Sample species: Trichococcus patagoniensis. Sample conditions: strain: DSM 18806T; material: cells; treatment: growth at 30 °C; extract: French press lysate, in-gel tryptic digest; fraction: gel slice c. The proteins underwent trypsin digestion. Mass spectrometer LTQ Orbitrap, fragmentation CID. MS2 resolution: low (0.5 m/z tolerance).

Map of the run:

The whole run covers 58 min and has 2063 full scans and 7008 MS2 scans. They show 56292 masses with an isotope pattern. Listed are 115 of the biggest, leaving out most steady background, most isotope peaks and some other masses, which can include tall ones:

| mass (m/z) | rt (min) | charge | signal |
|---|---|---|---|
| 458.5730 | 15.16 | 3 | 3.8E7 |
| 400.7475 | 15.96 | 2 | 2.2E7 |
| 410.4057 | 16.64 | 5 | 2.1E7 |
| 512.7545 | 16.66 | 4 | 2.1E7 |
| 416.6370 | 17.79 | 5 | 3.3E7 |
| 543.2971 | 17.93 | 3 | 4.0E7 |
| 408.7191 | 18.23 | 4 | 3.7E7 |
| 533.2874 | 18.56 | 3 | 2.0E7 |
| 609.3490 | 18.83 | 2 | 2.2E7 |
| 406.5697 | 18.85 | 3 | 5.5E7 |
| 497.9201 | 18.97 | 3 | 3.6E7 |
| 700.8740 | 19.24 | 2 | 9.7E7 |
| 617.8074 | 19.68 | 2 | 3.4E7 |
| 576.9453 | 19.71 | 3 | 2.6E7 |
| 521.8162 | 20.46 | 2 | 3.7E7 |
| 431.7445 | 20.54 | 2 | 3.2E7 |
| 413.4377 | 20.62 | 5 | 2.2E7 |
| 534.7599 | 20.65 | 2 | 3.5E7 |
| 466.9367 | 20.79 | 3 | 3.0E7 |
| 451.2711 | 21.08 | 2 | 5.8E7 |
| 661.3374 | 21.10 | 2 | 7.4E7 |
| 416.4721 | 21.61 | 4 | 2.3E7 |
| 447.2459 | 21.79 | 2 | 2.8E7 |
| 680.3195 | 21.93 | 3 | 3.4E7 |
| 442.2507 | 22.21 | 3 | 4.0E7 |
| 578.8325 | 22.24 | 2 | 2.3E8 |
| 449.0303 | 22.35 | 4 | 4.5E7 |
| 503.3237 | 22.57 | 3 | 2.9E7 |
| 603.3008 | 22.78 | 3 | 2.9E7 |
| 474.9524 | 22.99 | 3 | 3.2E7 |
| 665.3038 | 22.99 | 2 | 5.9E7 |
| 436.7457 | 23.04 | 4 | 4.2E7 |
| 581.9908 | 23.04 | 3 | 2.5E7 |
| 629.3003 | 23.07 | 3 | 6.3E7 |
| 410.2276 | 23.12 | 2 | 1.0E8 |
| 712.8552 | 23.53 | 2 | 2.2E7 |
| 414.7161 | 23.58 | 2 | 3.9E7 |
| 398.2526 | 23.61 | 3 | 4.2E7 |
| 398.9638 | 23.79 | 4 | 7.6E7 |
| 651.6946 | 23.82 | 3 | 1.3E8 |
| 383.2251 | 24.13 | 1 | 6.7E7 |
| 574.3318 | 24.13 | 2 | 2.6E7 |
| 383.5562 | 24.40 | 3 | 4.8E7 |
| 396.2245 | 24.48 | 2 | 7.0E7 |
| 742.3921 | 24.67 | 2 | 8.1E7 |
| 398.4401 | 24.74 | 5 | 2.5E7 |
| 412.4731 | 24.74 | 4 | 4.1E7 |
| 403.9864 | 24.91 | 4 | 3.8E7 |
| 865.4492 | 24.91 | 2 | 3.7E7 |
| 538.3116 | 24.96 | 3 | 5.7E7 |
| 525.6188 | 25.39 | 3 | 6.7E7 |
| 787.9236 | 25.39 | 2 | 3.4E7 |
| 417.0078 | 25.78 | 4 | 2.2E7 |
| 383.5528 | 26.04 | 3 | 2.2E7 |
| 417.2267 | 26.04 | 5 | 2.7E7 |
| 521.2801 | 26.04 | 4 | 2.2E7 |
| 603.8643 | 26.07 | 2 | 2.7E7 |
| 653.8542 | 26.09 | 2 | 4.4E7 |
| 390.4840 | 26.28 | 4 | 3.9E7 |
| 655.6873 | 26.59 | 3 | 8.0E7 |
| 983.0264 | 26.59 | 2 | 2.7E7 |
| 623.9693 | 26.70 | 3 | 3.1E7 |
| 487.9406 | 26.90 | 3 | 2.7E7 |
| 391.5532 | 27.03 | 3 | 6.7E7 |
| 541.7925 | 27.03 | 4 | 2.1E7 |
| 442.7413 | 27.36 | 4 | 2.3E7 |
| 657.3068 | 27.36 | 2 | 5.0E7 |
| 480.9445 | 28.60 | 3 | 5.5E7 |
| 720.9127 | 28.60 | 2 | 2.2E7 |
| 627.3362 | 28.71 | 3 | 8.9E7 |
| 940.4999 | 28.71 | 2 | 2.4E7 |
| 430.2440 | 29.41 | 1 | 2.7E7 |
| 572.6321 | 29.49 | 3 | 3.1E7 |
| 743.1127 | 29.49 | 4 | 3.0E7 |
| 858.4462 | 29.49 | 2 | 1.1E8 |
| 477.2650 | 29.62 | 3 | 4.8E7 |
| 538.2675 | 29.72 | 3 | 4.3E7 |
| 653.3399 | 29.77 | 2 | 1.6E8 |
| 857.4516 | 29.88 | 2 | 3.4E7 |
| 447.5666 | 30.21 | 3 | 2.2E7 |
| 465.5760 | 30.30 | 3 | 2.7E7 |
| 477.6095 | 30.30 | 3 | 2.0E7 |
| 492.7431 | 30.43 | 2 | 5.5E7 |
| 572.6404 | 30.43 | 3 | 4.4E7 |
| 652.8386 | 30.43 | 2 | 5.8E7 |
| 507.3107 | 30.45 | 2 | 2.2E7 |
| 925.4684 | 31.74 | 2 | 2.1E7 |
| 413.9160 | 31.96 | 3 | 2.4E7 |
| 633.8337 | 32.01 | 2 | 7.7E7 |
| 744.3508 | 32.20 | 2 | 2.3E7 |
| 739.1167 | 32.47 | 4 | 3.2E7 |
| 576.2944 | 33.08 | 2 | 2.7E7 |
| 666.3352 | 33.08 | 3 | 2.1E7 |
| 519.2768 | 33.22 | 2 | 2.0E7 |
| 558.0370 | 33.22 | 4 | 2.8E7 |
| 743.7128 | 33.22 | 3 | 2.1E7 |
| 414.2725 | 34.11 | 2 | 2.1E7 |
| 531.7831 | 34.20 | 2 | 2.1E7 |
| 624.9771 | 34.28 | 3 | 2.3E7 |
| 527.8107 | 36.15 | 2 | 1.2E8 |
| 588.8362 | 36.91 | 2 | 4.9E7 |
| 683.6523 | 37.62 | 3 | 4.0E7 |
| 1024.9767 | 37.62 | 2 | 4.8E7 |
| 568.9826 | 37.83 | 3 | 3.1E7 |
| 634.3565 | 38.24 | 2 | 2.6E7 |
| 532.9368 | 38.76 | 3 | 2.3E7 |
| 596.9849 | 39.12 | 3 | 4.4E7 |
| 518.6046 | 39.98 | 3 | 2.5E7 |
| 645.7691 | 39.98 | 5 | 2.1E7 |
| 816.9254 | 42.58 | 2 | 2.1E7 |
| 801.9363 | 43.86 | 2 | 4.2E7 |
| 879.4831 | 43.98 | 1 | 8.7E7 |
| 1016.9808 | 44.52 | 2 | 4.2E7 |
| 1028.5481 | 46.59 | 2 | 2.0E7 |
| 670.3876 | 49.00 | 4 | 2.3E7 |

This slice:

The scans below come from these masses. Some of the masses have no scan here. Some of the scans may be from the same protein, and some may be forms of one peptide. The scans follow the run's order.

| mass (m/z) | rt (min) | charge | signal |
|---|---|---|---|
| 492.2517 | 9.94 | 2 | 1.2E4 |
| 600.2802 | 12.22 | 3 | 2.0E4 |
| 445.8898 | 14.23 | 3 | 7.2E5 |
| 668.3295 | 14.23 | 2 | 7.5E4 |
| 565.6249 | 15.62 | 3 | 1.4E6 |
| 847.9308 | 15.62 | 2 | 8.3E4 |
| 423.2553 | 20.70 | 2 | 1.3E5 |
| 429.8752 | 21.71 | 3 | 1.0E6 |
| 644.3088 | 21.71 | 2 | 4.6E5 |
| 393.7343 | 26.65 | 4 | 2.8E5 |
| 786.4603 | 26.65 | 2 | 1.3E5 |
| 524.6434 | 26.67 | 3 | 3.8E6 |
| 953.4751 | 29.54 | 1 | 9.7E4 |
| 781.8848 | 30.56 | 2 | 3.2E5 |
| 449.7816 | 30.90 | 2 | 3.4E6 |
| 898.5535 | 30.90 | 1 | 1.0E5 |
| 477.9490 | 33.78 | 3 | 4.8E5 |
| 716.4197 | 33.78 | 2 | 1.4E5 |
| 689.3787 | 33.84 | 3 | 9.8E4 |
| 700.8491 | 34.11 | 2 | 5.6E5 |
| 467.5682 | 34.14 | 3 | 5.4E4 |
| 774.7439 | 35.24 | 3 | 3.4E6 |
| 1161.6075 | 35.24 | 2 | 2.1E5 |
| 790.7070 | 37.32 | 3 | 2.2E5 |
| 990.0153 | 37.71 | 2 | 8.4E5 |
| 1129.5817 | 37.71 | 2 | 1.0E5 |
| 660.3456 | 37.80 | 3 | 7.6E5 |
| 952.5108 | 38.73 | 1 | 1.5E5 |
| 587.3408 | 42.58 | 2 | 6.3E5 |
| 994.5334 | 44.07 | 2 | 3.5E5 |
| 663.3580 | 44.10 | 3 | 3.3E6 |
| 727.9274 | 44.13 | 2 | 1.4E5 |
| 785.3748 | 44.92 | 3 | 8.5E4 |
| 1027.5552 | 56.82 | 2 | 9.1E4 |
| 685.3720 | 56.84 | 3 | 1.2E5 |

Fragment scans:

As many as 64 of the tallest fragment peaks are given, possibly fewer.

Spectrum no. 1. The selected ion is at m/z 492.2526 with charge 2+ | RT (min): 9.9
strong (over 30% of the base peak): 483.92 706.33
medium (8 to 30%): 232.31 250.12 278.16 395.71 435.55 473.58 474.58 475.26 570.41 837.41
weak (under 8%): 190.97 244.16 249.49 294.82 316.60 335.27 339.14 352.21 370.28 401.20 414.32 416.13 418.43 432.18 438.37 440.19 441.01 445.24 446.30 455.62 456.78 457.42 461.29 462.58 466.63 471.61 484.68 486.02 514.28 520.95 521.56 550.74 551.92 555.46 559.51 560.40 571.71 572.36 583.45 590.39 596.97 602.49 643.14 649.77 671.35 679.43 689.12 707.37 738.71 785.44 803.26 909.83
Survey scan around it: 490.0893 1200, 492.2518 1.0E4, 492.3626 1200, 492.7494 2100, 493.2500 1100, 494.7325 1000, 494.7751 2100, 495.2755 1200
Peptide call: NYGKGSVMK
Estimated probability: 0.98
Peaks accounted for:
706.33	y7 or b7
250.12	a2
435.55	y8(2+)
232.31	b4(2+)
278.16	y2 or b2
837.41	b8
335.27	b3
445.24	b4-18

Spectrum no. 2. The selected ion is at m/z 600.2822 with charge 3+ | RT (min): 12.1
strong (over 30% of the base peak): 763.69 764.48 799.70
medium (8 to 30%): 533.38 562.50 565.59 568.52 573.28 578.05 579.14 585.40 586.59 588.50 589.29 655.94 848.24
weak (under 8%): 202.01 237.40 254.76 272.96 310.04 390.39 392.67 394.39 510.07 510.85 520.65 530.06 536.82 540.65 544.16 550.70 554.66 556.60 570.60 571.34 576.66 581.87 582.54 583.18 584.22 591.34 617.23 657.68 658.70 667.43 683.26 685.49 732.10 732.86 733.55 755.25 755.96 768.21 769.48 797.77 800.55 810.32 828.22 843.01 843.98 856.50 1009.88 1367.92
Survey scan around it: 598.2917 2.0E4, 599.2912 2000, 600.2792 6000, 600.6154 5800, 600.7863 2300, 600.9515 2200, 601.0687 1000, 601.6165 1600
Peptide call: none found

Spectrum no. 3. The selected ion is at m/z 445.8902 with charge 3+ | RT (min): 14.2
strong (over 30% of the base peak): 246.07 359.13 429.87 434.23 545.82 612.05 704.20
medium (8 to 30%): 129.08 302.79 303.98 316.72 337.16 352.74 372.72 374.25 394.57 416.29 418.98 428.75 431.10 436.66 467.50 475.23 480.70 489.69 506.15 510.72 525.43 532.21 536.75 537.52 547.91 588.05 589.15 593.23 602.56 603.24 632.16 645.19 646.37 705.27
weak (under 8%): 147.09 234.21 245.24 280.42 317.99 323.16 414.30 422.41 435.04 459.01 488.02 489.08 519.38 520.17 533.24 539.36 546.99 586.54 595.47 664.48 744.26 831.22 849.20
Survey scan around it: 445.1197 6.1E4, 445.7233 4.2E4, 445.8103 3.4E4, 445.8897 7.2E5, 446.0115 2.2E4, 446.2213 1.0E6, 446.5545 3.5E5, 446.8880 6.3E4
Peptide call: IKNFEDNNDVK
Estimated probability: 0.99
Peaks accounted for:
545.82	b9(2+)
612.05	y10(2+)
246.07	y2
704.20	y6
316.72	b5(2+)
536.75	b9-18(2+)
589.15	y5
475.23	y4
352.74	y6(2+)
374.25	b6(2+)
632.16	b5
547.91	y9(2+)
129.08	y1-18
705.27	y6 iso1
147.09	y1
595.47	b10(2+)

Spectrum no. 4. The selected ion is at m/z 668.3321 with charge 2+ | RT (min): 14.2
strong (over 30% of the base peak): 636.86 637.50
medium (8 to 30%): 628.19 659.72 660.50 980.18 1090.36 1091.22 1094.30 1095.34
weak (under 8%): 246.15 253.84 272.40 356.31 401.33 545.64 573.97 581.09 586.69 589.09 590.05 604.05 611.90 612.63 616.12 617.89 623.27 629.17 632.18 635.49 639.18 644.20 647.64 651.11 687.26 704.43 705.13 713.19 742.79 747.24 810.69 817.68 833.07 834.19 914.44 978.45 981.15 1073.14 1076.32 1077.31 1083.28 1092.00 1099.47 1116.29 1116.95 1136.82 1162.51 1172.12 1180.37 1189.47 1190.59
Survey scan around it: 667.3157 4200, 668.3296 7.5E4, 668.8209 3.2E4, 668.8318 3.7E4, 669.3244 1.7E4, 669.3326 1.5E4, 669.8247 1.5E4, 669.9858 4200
Same neutral mass as scan 3, in a different charge state and at about the same time. Shared peaks include scan 3's b5, y2, y5 and y10(2+).
Peptide call: IKNFEDNNDVK
Estimated probability: 0.99
Peaks accounted for:
1094.30	y9
1090.36	b9
1095.34	y9 iso1
1091.22	b9 iso1
980.18	y8
611.90	y10(2+)
1189.47	b10
981.15	y8 iso1
747.24	b6
589.09	y5
246.15	y2
632.18	b5
1190.59	b10 iso1
1076.32	y9-18

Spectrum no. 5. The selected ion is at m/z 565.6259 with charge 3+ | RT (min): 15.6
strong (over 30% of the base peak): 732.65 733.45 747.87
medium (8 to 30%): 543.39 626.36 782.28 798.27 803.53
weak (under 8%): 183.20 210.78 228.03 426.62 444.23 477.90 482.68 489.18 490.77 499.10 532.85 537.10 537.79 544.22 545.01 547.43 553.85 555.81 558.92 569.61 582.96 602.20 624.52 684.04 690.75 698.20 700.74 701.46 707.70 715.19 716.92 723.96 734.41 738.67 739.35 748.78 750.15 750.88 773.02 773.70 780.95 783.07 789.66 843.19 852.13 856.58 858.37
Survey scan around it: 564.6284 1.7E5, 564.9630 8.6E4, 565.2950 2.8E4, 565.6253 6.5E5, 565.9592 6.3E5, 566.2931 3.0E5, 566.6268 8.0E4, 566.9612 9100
Peptide call: VTNESAIKPEYTGTGK
Estimated probability: 0.99
Peaks accounted for:
747.87	y14(2+)
798.27	y15(2+)
626.36	y6
582.96	y11(2+)
690.75	y13(2+)
426.62	y8(2+)
547.43	y10(2+)
490.77	y9(2+)

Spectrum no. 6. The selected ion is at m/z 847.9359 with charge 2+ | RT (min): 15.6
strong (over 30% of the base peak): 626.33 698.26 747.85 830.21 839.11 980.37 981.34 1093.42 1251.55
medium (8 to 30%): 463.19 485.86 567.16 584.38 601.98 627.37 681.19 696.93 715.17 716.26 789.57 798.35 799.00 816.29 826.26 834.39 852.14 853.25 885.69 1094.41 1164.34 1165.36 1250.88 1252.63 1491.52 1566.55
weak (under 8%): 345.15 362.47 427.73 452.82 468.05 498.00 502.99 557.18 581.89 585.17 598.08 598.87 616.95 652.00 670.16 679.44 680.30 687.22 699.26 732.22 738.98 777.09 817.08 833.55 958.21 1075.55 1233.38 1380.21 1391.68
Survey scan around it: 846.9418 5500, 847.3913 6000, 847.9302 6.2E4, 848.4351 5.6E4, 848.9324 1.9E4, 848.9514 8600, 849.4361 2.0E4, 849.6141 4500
Peptide call: VTNESAIKPEYTGTGK
Estimated probability: 0.99
Peaks accounted for:
980.37	y9
839.11	prec-18(2+)
1093.42	y10
747.85	y14(2+)
981.34	y9 iso1
626.33	y6 or y12(2+)
1251.55	y12
698.26	b7-17
715.17	b7
1164.34	y11
601.98	b6
1094.41	y10 iso1
1165.36	y11 iso1
798.35	y15(2+)
852.14	y8
463.19	y5
1252.63	y12 iso1
1491.52	b14
716.26	b7 iso1
826.26	b8-17
345.15	y4-17
699.26	b7-17 iso1
1075.55	y10-18
502.99	a5
1233.38	y12-18
687.22	a7

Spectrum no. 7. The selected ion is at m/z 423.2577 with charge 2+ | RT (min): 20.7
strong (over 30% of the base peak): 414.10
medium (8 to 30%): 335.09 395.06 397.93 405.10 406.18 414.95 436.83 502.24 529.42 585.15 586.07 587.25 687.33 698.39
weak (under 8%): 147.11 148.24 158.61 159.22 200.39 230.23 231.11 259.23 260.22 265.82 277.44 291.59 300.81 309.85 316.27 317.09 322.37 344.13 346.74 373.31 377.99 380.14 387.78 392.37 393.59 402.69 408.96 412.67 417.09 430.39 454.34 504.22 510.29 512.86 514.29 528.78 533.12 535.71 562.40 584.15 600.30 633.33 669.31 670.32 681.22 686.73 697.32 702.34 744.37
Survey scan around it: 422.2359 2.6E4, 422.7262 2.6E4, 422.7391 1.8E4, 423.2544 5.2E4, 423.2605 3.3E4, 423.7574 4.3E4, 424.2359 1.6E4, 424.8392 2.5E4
Peptide call: TGSAVGLIK
Estimated probability: 0.99
Peaks accounted for:
414.10	prec-18(2+)
687.33	y7
529.42	y5
147.11	y1
600.30	y6
373.31	y3
260.22	y2
744.37	y8
430.39	y4

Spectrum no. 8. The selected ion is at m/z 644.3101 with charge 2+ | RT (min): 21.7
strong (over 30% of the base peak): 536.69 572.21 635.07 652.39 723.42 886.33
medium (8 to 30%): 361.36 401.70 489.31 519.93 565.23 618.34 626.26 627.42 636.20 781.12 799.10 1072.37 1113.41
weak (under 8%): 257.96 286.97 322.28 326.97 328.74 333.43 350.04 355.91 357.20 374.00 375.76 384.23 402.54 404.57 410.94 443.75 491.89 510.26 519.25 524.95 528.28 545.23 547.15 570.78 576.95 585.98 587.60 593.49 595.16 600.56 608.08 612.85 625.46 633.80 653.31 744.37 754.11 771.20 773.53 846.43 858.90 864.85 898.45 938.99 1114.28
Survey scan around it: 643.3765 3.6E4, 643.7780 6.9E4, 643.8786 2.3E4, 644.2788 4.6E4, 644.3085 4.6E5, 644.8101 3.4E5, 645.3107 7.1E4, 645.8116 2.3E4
Peptide call: SGAWYAYKGER
Estimated probability: 0.99
Peaks accounted for:
886.33	y7
723.42	y6
536.69	y8(2+)
635.07	prec-18(2+)
572.21	y9(2+)
652.39	y5
489.31	y4
361.36	y3
1113.41	b10
618.34	b6-18
1072.37	y8
565.23	b5
799.10	b7
781.12	b7-18
547.15	b5-18
1114.28	b10 iso1
653.31	y5 iso1
384.23	b4-18

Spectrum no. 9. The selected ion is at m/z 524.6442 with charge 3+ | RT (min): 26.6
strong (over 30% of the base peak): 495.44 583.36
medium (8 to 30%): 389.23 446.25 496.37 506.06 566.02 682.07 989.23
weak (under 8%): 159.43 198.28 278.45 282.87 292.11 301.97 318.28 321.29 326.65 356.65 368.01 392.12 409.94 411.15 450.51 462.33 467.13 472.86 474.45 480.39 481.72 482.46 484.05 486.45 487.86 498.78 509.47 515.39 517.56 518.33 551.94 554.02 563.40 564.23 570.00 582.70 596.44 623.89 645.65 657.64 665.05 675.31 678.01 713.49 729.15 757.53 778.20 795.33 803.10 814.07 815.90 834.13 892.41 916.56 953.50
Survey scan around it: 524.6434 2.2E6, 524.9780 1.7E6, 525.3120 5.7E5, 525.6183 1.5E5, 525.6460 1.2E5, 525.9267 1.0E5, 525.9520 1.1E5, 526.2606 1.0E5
Peptide call: KKQVVPPLTEAFSK
Estimated probability: 0.99
Peaks accounted for:
495.44	y9(2+)
583.36	b5
446.25	b8(2+)
389.23	b7(2+) or y7-18(2+)
682.07	y6
892.41	y8
795.33	y7
564.23	y5-17

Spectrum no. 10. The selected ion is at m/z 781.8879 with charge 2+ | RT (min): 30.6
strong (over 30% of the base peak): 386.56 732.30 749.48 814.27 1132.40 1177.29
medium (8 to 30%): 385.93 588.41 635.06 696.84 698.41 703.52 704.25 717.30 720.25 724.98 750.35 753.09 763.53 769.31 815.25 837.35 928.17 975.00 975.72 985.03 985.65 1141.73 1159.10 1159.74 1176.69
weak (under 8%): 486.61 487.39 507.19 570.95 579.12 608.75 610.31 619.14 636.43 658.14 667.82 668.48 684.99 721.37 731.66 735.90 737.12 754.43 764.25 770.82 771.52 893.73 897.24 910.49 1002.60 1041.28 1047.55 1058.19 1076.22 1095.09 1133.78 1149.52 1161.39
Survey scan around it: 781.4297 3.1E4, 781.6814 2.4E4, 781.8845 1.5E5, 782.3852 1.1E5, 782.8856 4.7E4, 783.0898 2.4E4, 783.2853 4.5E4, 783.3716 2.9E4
Peptide call: IGIM(ox)FGNPETTPGGR
Estimated probability: 0.99
Peaks accounted for:
814.27	y8
749.48	b7
732.30	b7-17
1132.40	y11
1177.29	b11
385.93	y4
588.41	y6
696.84	y13(2+)
750.35	b7 iso1
717.30	y7
635.06	b6
815.25	y8 iso1
928.17	y9
1076.22	b10
1149.52	a11

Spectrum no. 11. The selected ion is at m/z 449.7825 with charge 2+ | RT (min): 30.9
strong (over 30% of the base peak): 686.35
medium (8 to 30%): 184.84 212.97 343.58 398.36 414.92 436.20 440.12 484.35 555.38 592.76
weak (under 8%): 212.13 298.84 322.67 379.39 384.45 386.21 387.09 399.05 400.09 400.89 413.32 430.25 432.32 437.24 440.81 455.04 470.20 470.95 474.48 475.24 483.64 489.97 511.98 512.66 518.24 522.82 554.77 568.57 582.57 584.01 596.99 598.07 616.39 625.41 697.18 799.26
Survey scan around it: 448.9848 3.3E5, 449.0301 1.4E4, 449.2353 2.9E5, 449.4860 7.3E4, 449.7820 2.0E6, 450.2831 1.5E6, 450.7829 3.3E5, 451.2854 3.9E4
Peptide call: VLMAPVLR
Estimated probability: 0.99
Peaks accounted for:
686.35	y6
212.97	b2
484.35	y4
414.92	b4
555.38	y5
343.58	y6(2+)
184.84	a2
387.09	y3

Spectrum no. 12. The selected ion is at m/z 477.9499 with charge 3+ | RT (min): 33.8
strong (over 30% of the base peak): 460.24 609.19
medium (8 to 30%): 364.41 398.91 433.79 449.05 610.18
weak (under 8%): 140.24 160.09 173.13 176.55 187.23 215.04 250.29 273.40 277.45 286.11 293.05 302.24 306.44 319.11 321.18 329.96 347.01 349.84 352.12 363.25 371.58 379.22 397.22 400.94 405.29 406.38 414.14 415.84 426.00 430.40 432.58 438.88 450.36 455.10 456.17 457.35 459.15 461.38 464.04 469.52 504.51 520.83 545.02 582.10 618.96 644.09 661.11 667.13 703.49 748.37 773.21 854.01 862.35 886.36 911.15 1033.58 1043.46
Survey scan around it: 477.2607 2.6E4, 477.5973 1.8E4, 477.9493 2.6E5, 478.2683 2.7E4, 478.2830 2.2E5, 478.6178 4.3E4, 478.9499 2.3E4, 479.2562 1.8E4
Peptide call: TIAIFINQVREK
Estimated probability: 0.98
Peaks accounted for:
609.19	y10(2+)
398.91	b4
286.11	b3
215.04	b2
1033.58	y8
886.36	y7

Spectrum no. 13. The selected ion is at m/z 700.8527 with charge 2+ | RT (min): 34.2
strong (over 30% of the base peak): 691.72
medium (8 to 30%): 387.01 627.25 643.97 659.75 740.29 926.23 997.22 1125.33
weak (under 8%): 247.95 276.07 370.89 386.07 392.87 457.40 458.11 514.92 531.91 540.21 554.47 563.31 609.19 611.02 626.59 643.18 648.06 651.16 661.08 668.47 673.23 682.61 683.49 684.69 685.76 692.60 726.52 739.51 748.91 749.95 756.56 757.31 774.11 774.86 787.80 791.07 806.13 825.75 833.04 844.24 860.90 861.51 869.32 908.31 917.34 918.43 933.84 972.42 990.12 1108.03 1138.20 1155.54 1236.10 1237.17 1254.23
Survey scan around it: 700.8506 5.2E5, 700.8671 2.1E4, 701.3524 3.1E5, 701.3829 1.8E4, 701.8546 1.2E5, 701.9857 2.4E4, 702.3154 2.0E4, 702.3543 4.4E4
Peptide call: QFQAGELSFM(ox)VK
Estimated probability: 0.99
Peaks accounted for:
691.72	prec-18(2+)
926.23	y8
997.22	y9
740.29	y6
627.25	y5
1125.33	y10
643.97	b6-17
387.01	b3-17
540.21	y4
869.32	y7
458.11	b4-17
774.11	b7
514.92	b5-17
563.31	y10(2+)
643.18	b6-18
386.07	b3-18
757.31	b7-17
661.08	b6
276.07	b2
861.51	b8

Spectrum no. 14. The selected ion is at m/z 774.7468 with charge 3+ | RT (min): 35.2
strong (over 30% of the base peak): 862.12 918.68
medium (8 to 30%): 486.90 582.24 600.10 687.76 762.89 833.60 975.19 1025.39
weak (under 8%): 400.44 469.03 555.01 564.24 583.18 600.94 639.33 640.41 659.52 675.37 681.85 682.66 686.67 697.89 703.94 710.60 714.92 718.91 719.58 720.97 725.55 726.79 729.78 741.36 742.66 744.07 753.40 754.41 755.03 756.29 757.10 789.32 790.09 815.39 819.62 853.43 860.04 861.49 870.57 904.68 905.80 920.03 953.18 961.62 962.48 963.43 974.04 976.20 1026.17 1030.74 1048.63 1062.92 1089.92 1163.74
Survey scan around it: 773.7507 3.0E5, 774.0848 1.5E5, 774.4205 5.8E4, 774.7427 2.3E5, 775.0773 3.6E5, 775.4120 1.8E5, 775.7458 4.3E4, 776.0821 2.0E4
Peptide call: SGQTLLGSAASGEGLVNVYRGTGK
Estimated probability: 0.99
Peaks accounted for:
918.68	y19(2+)
862.12	y18(2+)
762.89	b17-18(2+)
1025.39	y21(2+)
975.19	y20(2+)
833.60	y17(2+)
600.10	b14-18(2+) or b6
582.24	b6-18 or y11(2+)
790.09	y16(2+)
754.41	y15(2+)
675.37	y13(2+)
640.41	b7-17
639.33	b7-18
714.92	b16(2+)

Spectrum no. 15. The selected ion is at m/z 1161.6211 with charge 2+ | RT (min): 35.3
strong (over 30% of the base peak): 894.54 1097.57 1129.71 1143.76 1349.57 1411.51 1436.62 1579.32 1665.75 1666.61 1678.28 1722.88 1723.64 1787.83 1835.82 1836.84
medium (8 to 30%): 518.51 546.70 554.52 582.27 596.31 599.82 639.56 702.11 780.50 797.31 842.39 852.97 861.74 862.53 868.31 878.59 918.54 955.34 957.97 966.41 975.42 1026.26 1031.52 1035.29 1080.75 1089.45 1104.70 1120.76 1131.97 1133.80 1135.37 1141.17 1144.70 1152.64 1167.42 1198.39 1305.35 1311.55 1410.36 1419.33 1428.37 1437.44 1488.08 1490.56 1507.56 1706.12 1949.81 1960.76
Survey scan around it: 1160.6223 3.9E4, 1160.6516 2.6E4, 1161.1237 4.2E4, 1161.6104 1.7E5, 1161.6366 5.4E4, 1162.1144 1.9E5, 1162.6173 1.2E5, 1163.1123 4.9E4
Peptide call: SGQTLLGSAASGEGLVNVYRGTGK
Estimated probability: 0.90
Peaks accounted for:
1722.88	y18
1436.62	y14
894.54	y8
1665.75	y17
1666.61	y17 iso1
1349.57	y13
1836.84	y19 iso1
1411.51	b16-17
1835.82	y19
1787.83	b19-17
918.54	y19(2+)
582.27	b6-18
1152.64	prec-18(2+)
1507.56	y15
1311.55	b15-18
975.42	y9-18 or y20(2+)
955.34	b11-18
1437.44	y14 iso1
780.50	y7
868.31	b10-18
1089.45	y22(2+) or y10-17
1490.56	y15-17
861.74	y18(2+)
1198.39	b14-18
797.31	b9-18
1960.76	b20

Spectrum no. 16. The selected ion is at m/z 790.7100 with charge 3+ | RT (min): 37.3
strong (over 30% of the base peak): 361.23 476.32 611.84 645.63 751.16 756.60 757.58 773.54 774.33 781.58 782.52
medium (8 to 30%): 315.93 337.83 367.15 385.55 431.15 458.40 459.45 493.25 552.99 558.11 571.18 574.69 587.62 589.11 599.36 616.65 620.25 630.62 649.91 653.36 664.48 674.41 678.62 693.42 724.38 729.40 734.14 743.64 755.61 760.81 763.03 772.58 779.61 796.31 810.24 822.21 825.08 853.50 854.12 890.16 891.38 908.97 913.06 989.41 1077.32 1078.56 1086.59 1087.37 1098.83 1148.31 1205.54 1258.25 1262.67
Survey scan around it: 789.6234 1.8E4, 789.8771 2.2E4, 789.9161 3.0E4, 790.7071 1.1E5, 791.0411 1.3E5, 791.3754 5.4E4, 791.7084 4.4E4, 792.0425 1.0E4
Peptide call: DLSVDHLTAQAAYYASEM(ox)NVR
Estimated probability: 0.99
Peaks accounted for:
751.16	y6
611.84	b12(2+)
645.63	y11(2+)
693.42	b13(2+)
1098.83	b20(2+)
664.48	y5
810.24	b15(2+)
493.25	y8(2+)
854.12	b16(2+)
822.21	y7
1148.31	y9
796.31	y14(2+)

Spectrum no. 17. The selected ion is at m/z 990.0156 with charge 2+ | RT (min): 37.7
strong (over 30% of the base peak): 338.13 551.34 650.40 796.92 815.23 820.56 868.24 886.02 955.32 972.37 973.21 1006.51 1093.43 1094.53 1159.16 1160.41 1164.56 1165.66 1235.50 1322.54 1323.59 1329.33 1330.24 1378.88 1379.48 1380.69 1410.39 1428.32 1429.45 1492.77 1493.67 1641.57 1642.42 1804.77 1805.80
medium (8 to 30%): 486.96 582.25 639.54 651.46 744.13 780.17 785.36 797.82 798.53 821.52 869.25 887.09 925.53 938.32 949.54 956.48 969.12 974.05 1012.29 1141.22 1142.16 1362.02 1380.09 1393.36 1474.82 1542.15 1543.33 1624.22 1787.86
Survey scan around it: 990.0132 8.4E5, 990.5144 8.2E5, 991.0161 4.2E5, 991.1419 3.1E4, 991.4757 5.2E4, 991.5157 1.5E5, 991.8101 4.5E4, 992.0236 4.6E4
Relative to scan 15, the neutral mass is about 343.21 Da lighter. Shifted by that mass: that scan's y8 to 551.34 (y4 here), y13 to 1006.51 (y9 here), y14 to 1093.43 (y10 here), y15 to 1164.56 (y11 here), y17 to 1322.54 (y13 here).
Peptide call: SGQTLLGSAASGEGLVNVYR
Estimated probability: 0.99
Peaks accounted for:
1006.51	y9
1641.57	b18
551.34	y4
1093.43	y10
1164.56	y11
1492.77	y15
820.56	y7
1094.53	y10 iso1
1379.48	y14
955.32	b11-18
650.40	y5
1642.42	b18 iso1
1804.77	b19
1235.50	y12
1805.80	b19 iso1
1322.54	y13
338.13	y2
1165.66	y11 iso1
815.23	b9
1493.67	y15 iso1
1323.59	y13 iso1
582.25	b6-18
956.48	b11-18 iso1
1141.22	b13-18
486.96	b5
821.52	y7 iso1
1142.16	b13-18 iso1
949.54	y8
1787.86	b19-17
1012.29	b12-18
651.46	y5 iso1
744.13	b8

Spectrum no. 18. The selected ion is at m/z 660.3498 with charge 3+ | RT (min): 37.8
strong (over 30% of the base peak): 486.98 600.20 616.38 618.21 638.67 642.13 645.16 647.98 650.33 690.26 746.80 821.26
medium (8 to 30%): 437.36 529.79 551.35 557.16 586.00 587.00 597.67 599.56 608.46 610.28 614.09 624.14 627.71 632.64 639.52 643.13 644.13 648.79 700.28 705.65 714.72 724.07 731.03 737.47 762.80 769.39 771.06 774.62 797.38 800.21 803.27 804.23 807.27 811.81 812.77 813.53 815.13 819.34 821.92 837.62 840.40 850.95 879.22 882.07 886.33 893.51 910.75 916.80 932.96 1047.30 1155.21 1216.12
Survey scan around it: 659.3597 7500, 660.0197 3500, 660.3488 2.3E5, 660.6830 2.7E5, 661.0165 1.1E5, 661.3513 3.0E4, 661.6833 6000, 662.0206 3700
The same neutral mass as scan 17, in a different charge state and at about the same time. Shared peaks include that scan's b9, y4 and y5.
Peptide call: SGQTLLGSAASGEGLVNVYR
Estimated probability: 0.99
Peaks accounted for:
600.20	b6
746.80	y15(2+)
650.33	y5
821.26	b18(2+)
690.26	y14(2+)
618.21	y12(2+)
486.98	b5 or b11(2+)
551.35	y4
714.72	b16(2+)
815.13	b9
803.27	y16(2+) or y7-17
797.38	b9-18
886.33	b10

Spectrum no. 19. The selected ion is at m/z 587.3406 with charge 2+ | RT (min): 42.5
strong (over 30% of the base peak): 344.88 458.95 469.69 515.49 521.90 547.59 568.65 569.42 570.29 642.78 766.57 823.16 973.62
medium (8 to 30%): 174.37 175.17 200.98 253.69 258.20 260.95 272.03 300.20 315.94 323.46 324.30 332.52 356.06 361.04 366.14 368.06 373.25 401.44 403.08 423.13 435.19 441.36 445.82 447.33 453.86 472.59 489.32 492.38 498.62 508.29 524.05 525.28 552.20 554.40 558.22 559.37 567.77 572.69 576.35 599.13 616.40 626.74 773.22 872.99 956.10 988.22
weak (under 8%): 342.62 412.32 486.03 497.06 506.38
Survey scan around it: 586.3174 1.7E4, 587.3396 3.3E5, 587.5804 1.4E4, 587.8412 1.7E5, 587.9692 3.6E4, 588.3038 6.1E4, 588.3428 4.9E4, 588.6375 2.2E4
Peptide call: SIAELLTLDAK
Estimated probability: 0.95
Peaks accounted for:
973.62	y9
315.94	y3-17
773.22	y7
200.98	b2
272.03	b3
486.03	a5
497.06	b5-17

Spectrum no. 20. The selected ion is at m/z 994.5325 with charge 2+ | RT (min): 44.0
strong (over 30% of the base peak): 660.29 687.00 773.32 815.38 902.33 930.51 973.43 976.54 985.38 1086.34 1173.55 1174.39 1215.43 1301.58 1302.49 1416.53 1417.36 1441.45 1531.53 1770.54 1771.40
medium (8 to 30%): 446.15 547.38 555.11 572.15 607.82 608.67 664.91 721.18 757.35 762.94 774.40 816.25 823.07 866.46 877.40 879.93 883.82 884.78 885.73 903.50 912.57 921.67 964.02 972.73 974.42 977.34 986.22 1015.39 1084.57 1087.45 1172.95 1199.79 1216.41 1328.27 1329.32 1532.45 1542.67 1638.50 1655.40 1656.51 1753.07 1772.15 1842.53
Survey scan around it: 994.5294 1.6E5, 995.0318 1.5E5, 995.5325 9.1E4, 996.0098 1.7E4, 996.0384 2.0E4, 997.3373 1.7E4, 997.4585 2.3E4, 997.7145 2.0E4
Relative to scan 19, the neutral mass is about 814.38 Da heavier. Recurring here: scan 19's y7 and y9. Moved by the same mass: that scan's b2 to 1015.39 (b10 here).
Peptide call: AGTNLDDKSIAELLTLDAK
Estimated probability: 0.99
Peaks accounted for:
1173.55	y11
1301.58	y12
1770.54	b17
973.43	y9
1086.34	y10 or b11
1416.53	y13
1531.53	y14
1302.49	y12 iso1
902.33	y8 or b9
1771.40	b17 iso1
1215.43	b12
985.38	prec-18(2+)
1174.39	y11 iso1
1417.36	y13 iso1
687.00	b7
930.51	y17(2+)
815.38	b8
660.29	y6
773.32	y7
1441.45	b14
1015.39	b10
1532.45	y14 iso1
547.38	y5
1328.27	b13
555.11	b6-17
879.93	y16(2+)
1542.67	b15
1329.32	b13 iso1
1216.41	b12 iso1
572.15	b6
974.42	y9 iso1
721.18	b14(2+)
664.91	b13(2+)
757.35	y14-18(2+)
816.25	b8 iso1
446.15	y4
823.07	y15(2+)
774.40	y7 iso1

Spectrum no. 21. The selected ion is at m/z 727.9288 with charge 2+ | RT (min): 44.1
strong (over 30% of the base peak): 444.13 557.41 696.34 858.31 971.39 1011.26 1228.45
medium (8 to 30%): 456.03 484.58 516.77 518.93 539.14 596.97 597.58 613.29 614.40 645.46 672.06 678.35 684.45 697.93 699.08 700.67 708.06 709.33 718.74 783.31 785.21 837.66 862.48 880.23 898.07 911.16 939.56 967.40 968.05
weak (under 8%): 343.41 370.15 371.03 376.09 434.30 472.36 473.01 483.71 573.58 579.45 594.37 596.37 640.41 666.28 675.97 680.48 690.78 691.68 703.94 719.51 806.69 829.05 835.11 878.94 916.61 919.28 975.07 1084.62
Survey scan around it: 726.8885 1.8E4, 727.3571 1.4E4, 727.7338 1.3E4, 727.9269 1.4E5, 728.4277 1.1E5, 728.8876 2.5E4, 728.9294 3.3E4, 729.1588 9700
Peptide call: LISGILEGDLPSLK
Estimated probability: 0.99
Peaks accounted for:
1011.26	b10
858.31	y8
444.13	y4
1228.45	y12
971.39	y9
557.41	y5
718.74	prec-18(2+)
880.23	b9-18
783.31	b8
672.06	y6
539.14	y5-18
456.03	a5
1084.62	y10

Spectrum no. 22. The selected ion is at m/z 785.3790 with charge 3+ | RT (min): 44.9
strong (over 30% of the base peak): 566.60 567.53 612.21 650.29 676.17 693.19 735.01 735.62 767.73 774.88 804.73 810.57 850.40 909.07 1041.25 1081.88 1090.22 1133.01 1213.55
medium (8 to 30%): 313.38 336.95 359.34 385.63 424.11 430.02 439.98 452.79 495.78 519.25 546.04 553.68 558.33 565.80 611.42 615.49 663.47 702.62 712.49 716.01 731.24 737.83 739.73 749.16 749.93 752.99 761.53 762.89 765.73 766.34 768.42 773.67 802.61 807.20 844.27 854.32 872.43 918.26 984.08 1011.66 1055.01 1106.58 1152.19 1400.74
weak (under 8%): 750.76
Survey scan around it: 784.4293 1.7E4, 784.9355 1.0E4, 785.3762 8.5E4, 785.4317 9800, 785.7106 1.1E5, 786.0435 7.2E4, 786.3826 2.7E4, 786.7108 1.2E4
Against scan 16, the neutral mass is about 15.99 Da lighter. Shared peaks include scan 16's b12(2+), b13(2+), b15(2+) and b16(2+). Shifted by that mass: that scan's y6 to 735.62.
Peptide call: DLSVDHLTAQAAYYASEMNVR
Estimated probability: 0.98
Peaks accounted for:
810.57	b15(2+)
735.62	y6
1041.25	b19(2+)
774.88	b14(2+)
612.21	b12(2+)
693.19	b13(2+)
1090.22	b20(2+)
844.27	y15(2+)
519.25	y4
984.08	b18(2+)
854.32	b16(2+)
737.83	y13(2+)

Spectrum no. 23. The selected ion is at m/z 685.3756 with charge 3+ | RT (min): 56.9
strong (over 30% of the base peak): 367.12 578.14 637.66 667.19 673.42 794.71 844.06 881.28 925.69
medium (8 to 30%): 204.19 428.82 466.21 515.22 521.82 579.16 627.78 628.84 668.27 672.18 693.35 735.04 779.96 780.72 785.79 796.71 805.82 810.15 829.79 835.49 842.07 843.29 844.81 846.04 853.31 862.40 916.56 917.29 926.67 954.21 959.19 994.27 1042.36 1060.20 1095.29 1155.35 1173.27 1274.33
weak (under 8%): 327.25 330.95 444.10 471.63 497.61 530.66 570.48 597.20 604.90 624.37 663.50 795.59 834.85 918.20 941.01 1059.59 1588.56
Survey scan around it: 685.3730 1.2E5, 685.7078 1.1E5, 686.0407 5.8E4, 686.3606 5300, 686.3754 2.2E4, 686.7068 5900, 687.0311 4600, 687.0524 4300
Peptide call: NSEITTSILTITSNIVYGK
Estimated probability: 0.99
Peaks accounted for:
844.06	b16(2+)
794.71	b15(2+)
881.28	y8
925.69	b17(2+)
578.14	b11-18(2+)
367.12	y3
637.66	b12(2+)
835.49	b16-18(2+)
672.18	b13-18(2+)
1042.36	b10-18
1155.35	b11-18
959.19	b9
1173.27	b11
994.27	y9
779.96	y7
846.04	b8
862.40	y16(2+)
796.71	y15-18(2+)
466.21	y4
853.31	y16-18(2+)
805.82	y15(2+)
521.82	b10-18(2+)
1060.20	b10
785.79	b15-18(2+)
628.84	b12-18(2+)
693.35	y6
1095.29	y10
1274.33	b12
954.21	b18(2+)
530.66	b10(2+)
497.61	y9(2+)
444.10	b4
604.90	y11(2+)
1588.56	b15
330.95	b3

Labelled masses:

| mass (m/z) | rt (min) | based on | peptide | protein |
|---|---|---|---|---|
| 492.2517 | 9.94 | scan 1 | NYGKGSVMK | recA |
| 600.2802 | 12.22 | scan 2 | not assigned | - |
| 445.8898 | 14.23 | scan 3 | IKNFEDNNDVK | Uncharacterized protein (AIM24 family) (A0A2T5IEH8) |
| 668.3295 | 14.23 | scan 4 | IKNFEDNNDVK | Uncharacterized protein (AIM24 family) (A0A2T5IEH8) |
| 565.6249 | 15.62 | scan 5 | VTNESAIKPEYTGTGK | Uncharacterized protein (AIM24 family) (A0A2T5IEH8) |
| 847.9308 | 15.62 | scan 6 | VTNESAIKPEYTGTGK | Uncharacterized protein (AIM24 family) (A0A2T5IEH8) |
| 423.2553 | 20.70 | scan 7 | TGSAVGLIK | Putative NBD/HSP70 family sugar kinase (A0A2T5IJ11) |
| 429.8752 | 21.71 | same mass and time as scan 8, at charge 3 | SGAWYAYKGER | recA |
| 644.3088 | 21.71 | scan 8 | SGAWYAYKGER | recA |
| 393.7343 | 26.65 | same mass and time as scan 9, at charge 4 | KKQVVPPLTEAFSK | ppaC |
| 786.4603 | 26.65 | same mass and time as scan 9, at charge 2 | KKQVVPPLTEAFSK | ppaC |
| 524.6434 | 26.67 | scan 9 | KKQVVPPLTEAFSK | ppaC |
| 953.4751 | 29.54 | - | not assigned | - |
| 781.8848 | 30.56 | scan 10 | IGIM(ox)FGNPETTPGGR | recA |
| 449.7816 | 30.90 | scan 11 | VLMAPVLR | Uncharacterized protein (AIM24 family) (A0A2T5IEH8) |
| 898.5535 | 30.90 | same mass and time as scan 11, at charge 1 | VLMAPVLR | Uncharacterized protein (AIM24 family) (A0A2T5IEH8) |
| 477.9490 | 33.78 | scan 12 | TIAIFINQVREK | recA |
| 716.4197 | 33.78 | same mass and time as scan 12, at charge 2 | TIAIFINQVREK | recA |
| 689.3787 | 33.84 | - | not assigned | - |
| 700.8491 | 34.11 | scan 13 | QFQAGELSFM(ox)VK | Putative NBD/HSP70 family sugar kinase (A0A2T5IJ11) |
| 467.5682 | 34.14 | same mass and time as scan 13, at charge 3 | QFQAGELSFM(ox)VK | Putative NBD/HSP70 family sugar kinase (A0A2T5IJ11) |
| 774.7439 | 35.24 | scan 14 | SGQTLLGSAASGEGLVNVYRGTGK | Uncharacterized protein (AIM24 family) (A0A2T5IEH8) |
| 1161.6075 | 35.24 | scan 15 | SGQTLLGSAASGEGLVNVYRGTGK | Uncharacterized protein (AIM24 family) (A0A2T5IEH8) |
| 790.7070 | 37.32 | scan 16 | DLSVDHLTAQAAYYASEM(ox)NVR | Uncharacterized protein (AIM24 family) (A0A2T5IEH8) |
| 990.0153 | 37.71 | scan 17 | SGQTLLGSAASGEGLVNVYR | Uncharacterized protein (AIM24 family) (A0A2T5IEH8) |
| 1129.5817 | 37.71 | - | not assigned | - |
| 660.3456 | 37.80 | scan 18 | SGQTLLGSAASGEGLVNVYR | Uncharacterized protein (AIM24 family) (A0A2T5IEH8) |
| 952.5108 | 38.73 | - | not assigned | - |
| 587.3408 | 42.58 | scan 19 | SIAELLTLDAK | ppaC |
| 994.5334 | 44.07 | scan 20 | AGTNLDDKSIAELLTLDAK | ppaC |
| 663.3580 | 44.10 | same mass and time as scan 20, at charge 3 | AGTNLDDKSIAELLTLDAK | ppaC |
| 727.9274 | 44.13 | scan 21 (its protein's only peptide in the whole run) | LISGILEGDLPSLK | 1,2-diacylglycerol-3-alpha-glucose alpha-1,2-glucosyltransferase (A0A2T5IR41) (rests on one peptide) |
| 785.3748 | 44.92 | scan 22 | DLSVDHLTAQAAYYASEMNVR | Uncharacterized protein (AIM24 family) (A0A2T5IEH8) |
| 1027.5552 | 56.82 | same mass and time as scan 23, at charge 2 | NSEITTSILTITSNIVYGK | Formate acetyltransferase (A0A2T5IM95) |
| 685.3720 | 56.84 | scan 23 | NSEITTSILTITSNIVYGK | Formate acetyltransferase (A0A2T5IM95) |

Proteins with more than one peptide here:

- Scans 1, 8, 10 and 12: 4 peptides of Protein RecA (recA, A0A2T5ILH1). These scans cover residues 22-30, 189-215 and 289-299 of its 356 residues.
- Scans 3, 4, 5, 6, 11, 14, 15, 16, 17, 18 and 22: 6 peptides of Uncharacterized protein (AIM24 family) (C8U37_11827, A0A2T5IEH8). These scans cover residues 4-14, 30-50, 98-113 and 222-253 of its 253 residues.
- Scans 7 and 13: 2 peptides of Putative NBD/HSP70 family sugar kinase (C8U37_11286, A0A2T5IJ11). These scans cover residues 149-160 and 174-182 of its 306 residues.
- Scans 9, 19 and 20: 3 peptides of Probable manganese-dependent inorganic pyrophosphatase (ppaC, A0A2T5IKW1). These scans cover residues 187-205 and 296-309 of its 309 residues.